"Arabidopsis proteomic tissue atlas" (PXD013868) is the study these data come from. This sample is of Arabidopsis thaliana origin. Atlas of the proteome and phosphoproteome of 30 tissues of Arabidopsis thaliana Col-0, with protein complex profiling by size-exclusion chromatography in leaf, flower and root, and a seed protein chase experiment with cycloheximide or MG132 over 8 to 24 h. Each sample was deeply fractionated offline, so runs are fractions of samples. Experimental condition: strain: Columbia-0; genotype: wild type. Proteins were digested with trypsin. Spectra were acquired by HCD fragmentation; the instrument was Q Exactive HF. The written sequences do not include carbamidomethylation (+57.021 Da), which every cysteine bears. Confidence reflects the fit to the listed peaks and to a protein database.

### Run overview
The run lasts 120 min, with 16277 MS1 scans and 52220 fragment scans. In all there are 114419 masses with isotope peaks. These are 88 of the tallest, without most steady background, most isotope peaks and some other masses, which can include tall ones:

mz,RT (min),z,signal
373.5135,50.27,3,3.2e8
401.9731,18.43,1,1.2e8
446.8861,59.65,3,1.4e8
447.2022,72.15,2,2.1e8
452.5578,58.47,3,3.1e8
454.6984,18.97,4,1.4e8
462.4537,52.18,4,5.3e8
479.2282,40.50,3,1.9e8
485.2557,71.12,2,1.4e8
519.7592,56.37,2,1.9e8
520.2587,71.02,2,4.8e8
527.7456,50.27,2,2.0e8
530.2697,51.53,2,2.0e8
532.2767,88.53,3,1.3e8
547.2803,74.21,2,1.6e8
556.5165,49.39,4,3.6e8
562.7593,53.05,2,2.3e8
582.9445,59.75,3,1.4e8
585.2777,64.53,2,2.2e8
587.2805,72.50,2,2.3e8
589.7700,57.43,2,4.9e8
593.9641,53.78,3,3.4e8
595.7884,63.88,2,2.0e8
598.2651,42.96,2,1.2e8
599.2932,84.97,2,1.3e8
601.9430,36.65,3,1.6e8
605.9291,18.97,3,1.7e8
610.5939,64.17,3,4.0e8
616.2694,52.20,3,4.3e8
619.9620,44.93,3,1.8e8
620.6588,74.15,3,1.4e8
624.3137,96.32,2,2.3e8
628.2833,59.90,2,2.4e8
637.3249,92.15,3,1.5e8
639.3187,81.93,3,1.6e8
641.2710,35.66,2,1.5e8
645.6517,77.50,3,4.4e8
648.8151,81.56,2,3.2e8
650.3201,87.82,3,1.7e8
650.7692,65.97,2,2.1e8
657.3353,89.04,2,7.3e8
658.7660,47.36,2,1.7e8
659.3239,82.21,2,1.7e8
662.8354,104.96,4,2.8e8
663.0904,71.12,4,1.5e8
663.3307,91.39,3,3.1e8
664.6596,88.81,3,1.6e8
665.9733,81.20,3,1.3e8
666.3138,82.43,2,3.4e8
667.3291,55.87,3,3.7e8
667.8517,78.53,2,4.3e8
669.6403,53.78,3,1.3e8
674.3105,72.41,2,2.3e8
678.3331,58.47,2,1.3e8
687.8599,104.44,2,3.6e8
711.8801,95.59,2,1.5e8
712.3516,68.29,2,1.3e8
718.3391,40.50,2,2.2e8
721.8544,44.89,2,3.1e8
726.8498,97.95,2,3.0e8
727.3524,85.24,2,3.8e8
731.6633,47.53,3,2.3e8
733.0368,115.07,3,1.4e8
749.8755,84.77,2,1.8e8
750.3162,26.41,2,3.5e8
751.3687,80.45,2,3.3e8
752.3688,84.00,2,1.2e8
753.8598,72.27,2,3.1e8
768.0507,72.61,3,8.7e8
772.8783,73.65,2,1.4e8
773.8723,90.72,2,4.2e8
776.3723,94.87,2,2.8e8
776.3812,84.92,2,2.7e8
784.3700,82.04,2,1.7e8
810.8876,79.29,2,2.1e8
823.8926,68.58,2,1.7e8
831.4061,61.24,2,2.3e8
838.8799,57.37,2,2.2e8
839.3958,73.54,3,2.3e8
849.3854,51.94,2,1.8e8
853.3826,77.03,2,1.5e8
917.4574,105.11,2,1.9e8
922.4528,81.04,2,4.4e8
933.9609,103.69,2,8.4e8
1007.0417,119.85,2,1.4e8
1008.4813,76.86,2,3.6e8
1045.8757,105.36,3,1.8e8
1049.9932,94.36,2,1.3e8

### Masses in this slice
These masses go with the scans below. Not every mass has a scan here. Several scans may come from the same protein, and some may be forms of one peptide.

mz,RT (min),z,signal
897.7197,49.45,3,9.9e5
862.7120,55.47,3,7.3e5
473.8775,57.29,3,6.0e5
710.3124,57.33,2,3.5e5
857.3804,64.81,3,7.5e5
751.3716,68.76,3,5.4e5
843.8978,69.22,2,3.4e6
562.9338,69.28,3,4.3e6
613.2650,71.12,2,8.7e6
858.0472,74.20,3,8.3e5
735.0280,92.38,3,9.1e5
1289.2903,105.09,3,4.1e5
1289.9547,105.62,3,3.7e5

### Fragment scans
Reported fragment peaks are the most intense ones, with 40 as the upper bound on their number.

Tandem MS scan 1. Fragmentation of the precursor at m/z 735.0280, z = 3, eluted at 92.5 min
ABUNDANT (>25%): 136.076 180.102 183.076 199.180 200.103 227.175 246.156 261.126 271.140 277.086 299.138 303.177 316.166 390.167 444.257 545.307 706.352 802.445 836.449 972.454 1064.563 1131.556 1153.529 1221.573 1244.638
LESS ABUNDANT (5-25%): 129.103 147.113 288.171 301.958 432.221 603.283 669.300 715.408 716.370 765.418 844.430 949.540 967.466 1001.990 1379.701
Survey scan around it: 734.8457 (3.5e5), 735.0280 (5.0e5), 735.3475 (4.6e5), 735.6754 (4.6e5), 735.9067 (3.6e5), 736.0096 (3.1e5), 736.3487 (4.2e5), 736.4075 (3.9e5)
Peptide: AQAYM[+15.9949]ELSDLDLAEFDVKK via the M+1 peak (confidence 90%)
Marked peaks: 147.113 (y1) | 765.418 (y6) | 836.449 (y7) | 949.540 (y8) | 1064.563 (y9) | 1379.701 (y12) | 1001.990 (y17++) | 200.103 (b2) | 271.140 (b3) | 129.103 (y1-H2O) | 183.076 (b2-NH3) | 390.167 (int(M[+15.9949]EL)) | 136.076 (Y immonium)

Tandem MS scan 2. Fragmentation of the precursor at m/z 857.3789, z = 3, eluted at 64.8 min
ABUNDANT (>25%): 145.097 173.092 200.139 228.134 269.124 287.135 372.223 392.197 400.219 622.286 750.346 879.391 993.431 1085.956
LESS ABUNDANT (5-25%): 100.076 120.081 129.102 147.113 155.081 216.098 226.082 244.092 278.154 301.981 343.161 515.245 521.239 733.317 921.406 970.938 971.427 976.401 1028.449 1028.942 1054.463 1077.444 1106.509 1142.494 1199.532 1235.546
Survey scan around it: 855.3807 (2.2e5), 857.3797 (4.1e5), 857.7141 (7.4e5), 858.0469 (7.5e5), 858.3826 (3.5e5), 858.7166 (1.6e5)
Peptide: ATNIDDVDKTM[+15.9949]DEINEQTENMK (confidence 99%)
Marked peaks: 147.113 (y1) | 278.154 (y2) | 392.197 (y3) | 521.239 (y4) | 622.286 (y5) | 750.346 (y6) | 879.391 (y7) | 993.431 (y8) | 1106.509 (y9) | 1235.546 (y10) | 921.406 (y15++) | 970.938 (y16++) | 1028.449 (y17++) | 1085.956 (y18++) | 1142.494 (y19++) | 1199.532 (y20++) | 173.092 (b2) | 287.135 (b3) | 400.219 (b4) | 515.245 (b5) | 129.102 (y1-H2O) | 733.317 (y6-NH3) | 976.401 (y8-NH3) | 1077.444 (y18-NH3++) | 155.081 (b2-H2O) | 269.124 (b3-H2O) | 145.097 (a2) | 372.223 (a4) | 200.139 (int(NI-CO)) | 216.098 (int(TN)) | 226.082 (int(NE-H2O)) | 228.134 (int(NI)) | 244.092 (int(NE)) | 343.161 (int(NID)) | 1028.942 (y17++ M+1)

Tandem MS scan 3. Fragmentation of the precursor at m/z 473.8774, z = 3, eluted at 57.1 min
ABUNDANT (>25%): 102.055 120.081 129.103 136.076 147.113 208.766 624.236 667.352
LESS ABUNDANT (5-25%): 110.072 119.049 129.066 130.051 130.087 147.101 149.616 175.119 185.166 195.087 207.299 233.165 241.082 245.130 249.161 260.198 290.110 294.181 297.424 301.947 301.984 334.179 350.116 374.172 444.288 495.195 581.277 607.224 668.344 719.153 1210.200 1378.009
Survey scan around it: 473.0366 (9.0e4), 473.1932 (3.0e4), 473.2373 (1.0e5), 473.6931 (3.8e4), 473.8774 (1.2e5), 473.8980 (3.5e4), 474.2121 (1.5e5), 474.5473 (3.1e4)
Peptide: GHGENEEPFEFK (confidence 99%)
Marked peaks: 147.113 (y1) | 294.181 (y2) | 667.352 (y5) | 334.179 (y5++) | 195.087 (b2) | 495.195 (b5) | 624.236 (b6) | 129.103 (y1-H2O) | 130.087 (y1-NH3) | 374.172 (int(EPF)) | 102.055 (E immonium) | 110.072 (H immonium) | 120.081 (F immonium)

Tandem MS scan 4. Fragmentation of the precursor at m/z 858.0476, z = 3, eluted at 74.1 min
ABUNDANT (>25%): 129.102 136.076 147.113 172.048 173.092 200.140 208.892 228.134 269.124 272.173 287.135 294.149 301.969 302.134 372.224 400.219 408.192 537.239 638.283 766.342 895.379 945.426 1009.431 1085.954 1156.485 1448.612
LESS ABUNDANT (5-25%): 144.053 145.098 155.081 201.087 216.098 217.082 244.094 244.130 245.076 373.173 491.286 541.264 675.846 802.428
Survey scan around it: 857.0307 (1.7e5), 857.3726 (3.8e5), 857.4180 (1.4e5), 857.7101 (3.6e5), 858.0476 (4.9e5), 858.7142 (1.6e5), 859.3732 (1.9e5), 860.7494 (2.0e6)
Peptide: ATNIDDVDKTMDEINEQTENM[+15.9949]K via the M+2 peak (confidence 99%)
Marked peaks: 147.113 (y1) | 294.149 (y2) | 408.192 (y3) | 537.239 (y4) | 269.124 (y4++) | 638.283 (y5) | 766.342 (y6) | 895.379 (y7) | 1009.431 (y8) | 1085.954 (y18++) | 173.092 (b2) | 287.135 (b3) | 400.219 (b4) | 1448.612 (b13) | 129.102 (y1-H2O) | 945.426 (y8-CH4SO) | 155.081 (b2-H2O) | 145.098 (a2) | 372.224 (a4) | 200.140 (int(NI-CO)) | 216.098 (int(TN)) | 217.082 (int(DE-CO)) | 228.134 (int(NI)) | 244.094 (int(NE)) | 244.130 (int(DK)) | 245.076 (int(DE))

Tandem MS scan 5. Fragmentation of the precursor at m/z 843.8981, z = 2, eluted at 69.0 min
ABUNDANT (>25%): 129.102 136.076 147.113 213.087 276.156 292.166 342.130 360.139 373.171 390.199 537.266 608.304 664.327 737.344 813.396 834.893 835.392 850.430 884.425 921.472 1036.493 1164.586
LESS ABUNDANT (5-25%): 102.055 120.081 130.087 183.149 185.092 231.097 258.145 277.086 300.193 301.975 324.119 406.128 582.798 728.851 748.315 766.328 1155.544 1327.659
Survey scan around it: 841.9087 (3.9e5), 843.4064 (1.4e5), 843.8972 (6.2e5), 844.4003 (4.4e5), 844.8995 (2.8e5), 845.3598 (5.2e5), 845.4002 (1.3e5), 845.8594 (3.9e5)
Peptide: ETEYKDALEAFNEK (confidence 99%)
Marked peaks: 147.113 (y1) | 276.156 (y2) | 390.199 (y3) | 537.266 (y4) | 608.304 (y5) | 737.344 (y6) | 850.430 (y7) | 921.472 (y8) | 1036.493 (y9) | 1164.586 (y10) | 582.798 (y10++) | 1327.659 (y11) | 664.327 (y11++) | 728.851 (y12++) | 231.097 (b2) | 360.139 (b3) | 766.328 (b6) | 129.102 (y1-H2O) | 130.087 (y1-NH3) | 258.145 (y2-H2O) | 373.171 (y3-NH3) | 213.087 (b2-H2O) | 342.130 (b3-H2O) | 748.315 (b6-H2O) | 102.055 (a1) | 834.893 (parent-H2O++) | 292.166 (int(YK)) | 120.081 (F immonium) | 136.076 (Y immonium) | 835.392 (parent-H2O++ M+1)

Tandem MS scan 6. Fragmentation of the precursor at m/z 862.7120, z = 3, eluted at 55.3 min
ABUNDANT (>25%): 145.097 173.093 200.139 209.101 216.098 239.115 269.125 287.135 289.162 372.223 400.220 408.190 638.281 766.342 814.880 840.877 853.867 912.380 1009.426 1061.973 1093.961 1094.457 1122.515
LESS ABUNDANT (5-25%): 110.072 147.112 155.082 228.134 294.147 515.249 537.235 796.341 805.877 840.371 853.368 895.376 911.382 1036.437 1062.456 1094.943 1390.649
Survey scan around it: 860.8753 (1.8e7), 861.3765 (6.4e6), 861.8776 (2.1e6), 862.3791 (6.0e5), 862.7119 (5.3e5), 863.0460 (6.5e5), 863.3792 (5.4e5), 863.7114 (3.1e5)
Against scan 2, the neutral mass is about 16.00 Da heavier. The peaks in common include scan 2's b2, b3, b4, b5 and y1. Moved by the same mass: scan 2's y2 to 294.147, y3 to 408.190, y4 to 537.235, y5 to 638.281, y6 to 766.342.
Peptide: ATNIDDVDKTM[+15.9949]DEINEQTENM[+15.9949]K (confidence 99%)
Marked peaks: 147.112 (y1) | 294.147 (y2) | 408.190 (y3) | 537.235 (y4) | 269.125 (y4++) | 638.281 (y5) | 766.342 (y6) | 895.376 (y7) | 1009.426 (y8) | 1122.515 (y9) | 1036.437 (y17++) | 1093.961 (y18++) | 173.093 (b2) | 287.135 (b3) | 400.220 (b4) | 515.249 (b5) | 155.082 (b2-H2O) | 145.097 (a2) | 372.223 (a4) | 200.139 (int(NI-CO)) | 216.098 (int(TN)) | 228.134 (int(NI)) | 1094.457 (y18++ M+1)

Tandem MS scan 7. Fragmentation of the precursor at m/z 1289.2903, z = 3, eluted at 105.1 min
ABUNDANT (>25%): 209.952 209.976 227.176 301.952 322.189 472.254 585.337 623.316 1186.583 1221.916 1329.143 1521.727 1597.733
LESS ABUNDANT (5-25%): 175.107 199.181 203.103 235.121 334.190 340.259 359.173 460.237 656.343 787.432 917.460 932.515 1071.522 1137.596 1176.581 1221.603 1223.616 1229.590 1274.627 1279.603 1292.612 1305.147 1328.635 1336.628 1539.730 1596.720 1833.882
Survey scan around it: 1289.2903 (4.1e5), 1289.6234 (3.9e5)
Peptide: TTPGGFLISEGTM[+15.9949]VSPGSAGFPHVPGIYSDEQVEAWK via the M+1 peak (confidence 55%) or another sequence or form (confidence 45%)
Marked peaks: 1521.727 (y13) | 1229.590 (y23++) | 203.103 (b2) | 787.432 (b8) | 656.343 (b7-H2O) | 175.107 (a2)

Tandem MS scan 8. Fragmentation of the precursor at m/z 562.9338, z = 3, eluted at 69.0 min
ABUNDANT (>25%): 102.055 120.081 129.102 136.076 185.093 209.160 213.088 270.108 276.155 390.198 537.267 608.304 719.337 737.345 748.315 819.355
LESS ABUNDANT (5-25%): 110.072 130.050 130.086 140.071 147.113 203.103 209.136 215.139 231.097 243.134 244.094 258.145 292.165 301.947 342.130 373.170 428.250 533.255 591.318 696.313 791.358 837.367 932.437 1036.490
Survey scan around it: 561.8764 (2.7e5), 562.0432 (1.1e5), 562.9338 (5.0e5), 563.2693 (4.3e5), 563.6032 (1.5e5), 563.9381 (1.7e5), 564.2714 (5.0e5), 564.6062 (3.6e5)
Same neutral mass as scan 5, in a different charge state and at about the same time. The peaks in common include that scan's b2, y1, y2, y3, y4, y5, y6 and y9.
Peptide: ETEYKDALEAFNEK (confidence 99%)
Marked peaks: 147.113 (y1) | 276.155 (y2) | 390.198 (y3) | 537.267 (y4) | 608.304 (y5) | 737.345 (y6) | 1036.490 (y9) | 231.097 (b2) | 837.367 (b7) | 129.102 (y1-H2O) | 130.086 (y1-NH3) | 258.145 (y2-H2O) | 373.170 (y3-NH3) | 719.337 (y6-H2O) | 213.088 (b2-H2O) | 342.130 (b3-H2O) | 748.315 (b6-H2O) | 819.355 (b7-H2O) | 932.437 (b8-H2O) | 102.055 (a1) | 203.103 (a2) | 215.139 (int(LE-CO)) | 243.134 (int(LE)) | 244.094 (int(NE)) | 292.165 (int(YK)) | 428.250 (int(KDAL)) | 120.081 (F immonium) | 136.076 (Y immonium)

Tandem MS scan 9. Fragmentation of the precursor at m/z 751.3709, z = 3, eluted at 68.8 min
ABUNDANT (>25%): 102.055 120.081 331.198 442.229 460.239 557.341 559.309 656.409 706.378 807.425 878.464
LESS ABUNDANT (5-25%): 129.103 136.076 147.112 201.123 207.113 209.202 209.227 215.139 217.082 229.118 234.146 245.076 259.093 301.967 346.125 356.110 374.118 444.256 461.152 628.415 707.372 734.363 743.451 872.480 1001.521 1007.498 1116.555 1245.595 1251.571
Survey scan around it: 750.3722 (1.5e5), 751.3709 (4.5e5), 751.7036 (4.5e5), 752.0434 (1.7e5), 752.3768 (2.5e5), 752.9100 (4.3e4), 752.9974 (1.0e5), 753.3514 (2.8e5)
Peptide: RTSVLVSEEDEEATFVEPSK (confidence 99%)
Marked peaks: 147.112 (y1) | 234.146 (y2) | 331.198 (y3) | 460.239 (y4) | 559.309 (y5) | 706.378 (y6) | 807.425 (y7) | 878.464 (y8) | 1007.498 (y9) | 1251.571 (y11) | 444.256 (b4) | 557.341 (b5) | 656.409 (b6) | 743.451 (b7) | 872.480 (b8) | 1001.521 (b9) | 1116.555 (b10) | 1245.595 (b11) | 129.103 (y1-H2O) | 442.229 (y4-H2O) | 628.415 (a6) | 201.123 (int(VE-CO)) | 217.082 (int(SE)) | 229.118 (int(VE)) | 245.076 (int(ED)) | 259.093 (int(EE)) | 346.125 (int(SEE)) | 356.110 (int(EED-H2O)) | 374.118 (int(EED)) | 461.152 (int(SEED)) | 102.055 (E immonium) | 120.081 (F immonium)

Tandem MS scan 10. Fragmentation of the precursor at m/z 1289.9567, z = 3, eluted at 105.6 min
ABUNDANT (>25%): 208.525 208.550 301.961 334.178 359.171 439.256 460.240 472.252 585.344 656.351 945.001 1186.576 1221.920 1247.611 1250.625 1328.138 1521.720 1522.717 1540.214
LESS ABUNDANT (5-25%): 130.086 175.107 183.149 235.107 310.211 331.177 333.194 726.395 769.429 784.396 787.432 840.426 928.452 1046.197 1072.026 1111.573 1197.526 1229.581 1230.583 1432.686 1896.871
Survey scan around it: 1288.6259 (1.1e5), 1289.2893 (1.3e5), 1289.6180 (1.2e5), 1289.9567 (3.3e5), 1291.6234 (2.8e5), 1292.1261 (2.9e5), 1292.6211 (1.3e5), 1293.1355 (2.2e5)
Peptide: TTPGGFLISEGTM[+15.9949]VSPGSAGFPHVPGIYSDEQ[+0.9840]VEAWK via the M+2 peak (confidence 50%) or TTPGGFLISEGTM[+15.9949]VSPGSAGFPHVPGIYSDEQVEAWK via the M+3 peak (confidence 10%) or another sequence or form (confidence 40%)
Marked peaks for the first candidate: 333.194 (y2) | 1522.717 (y13) | 928.452 (y16++) | 1186.576 (y22++) | 1540.214 (y29++) | 1221.920 (y35+++) | 787.432 (b8) | 130.086 (y1-NH3) | 656.351 (b7-H2O) | 769.429 (b8-H2O) | 175.107 (a2) | 334.178 (int(GIY)) | 359.171 (int(PGGF)) | 585.344 (int(PGGFLI))

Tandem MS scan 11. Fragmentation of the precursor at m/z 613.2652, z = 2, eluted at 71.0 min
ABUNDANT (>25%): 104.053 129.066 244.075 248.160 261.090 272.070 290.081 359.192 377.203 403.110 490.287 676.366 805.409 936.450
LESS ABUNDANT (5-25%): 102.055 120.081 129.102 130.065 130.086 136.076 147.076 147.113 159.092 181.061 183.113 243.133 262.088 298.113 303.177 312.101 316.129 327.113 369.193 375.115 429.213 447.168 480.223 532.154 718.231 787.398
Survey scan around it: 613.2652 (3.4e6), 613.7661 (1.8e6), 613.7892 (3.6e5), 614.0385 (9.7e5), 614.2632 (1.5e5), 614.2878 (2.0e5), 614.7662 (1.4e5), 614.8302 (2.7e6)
Peptide: ECMEWLETK (confidence 99%)
Marked peaks: 147.113 (y1) | 248.160 (y2) | 377.203 (y3) | 490.287 (y4) | 676.366 (y5) | 805.409 (y6) | 936.450 (y7) | 290.081 (b2) | 129.102 (y1-H2O) | 130.086 (y1-NH3) | 359.192 (y3-H2O) | 787.398 (y6-H2O) | 272.070 (b2-H2O) | 403.110 (b3-H2O) | 532.154 (b4-H2O) | 718.231 (b5-H2O) | 102.055 (a1) | 262.088 (a2) | 243.133 (int(LE)) | 261.090 (int(ME)) | 316.129 (int(EW)) | 429.213 (int(EWL)) | 447.168 (int(MEW)) | 104.053 (M immonium) | 159.092 (W immonium)

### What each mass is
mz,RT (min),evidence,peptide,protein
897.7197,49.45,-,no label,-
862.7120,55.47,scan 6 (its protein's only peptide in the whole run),ATNIDDVDKTM[+15.9949]DEINEQTENM[+15.9949]K,VPS32.1 (or a close relative) (rests on one peptide)
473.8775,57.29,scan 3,GHGENEEPFEFK,FKBP62
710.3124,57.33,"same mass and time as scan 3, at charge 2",GHGENEEPFEFK,FKBP62
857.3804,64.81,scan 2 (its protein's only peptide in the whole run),ATNIDDVDKTM[+15.9949]DEINEQTENMK,VPS32.1 (or a close relative) (rests on one peptide)
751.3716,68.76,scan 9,RTSVLVSEEDEEATFVEPSK,CYFBP
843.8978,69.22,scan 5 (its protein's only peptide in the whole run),ETEYKDALEAFNEK,"1,4-alpha-glucan branching enzyme (A0A7G2F5C1) (rests on one peptide)"
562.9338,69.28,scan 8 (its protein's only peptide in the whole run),ETEYKDALEAFNEK,"1,4-alpha-glucan branching enzyme (A0A7G2F5C1) (rests on one peptide)"
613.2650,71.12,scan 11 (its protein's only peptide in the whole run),ECMEWLETK,UGT74B1 (rests on one peptide)
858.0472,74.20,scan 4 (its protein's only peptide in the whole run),ATNIDDVDKTMDEINEQTENM[+15.9949]K via the M+2 peak,VPS32.1 (or a close relative) (rests on one peptide)
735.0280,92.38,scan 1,AQAYM[+15.9949]ELSDLDLAEFDVKK via the M+1 peak,FKBP62
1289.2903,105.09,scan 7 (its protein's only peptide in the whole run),TTPGGFLISEGTM[+15.9949]VSPGSAGFPHVPGIYSDEQVEAWK via the M+1 peak (uncertain),"OPR3, if the peptide is right (rests on one peptide)"
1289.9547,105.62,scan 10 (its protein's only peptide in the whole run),TTPGGFLISEGTM[+15.9949]VSPGSAGFPHVPGIYSDEQ[+0.9840]VEAWK via the M+2 peak (only a guess),"OPR3, if the peptide is right (rests on one peptide)"

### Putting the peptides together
- Scans 1 and 3: 2 peptides of Peptidyl-prolyl cis-trans isomerase FKBP62 (FKBP62, Q38931). These scans cover residues 311-322 and 490-508 of its 551 residues.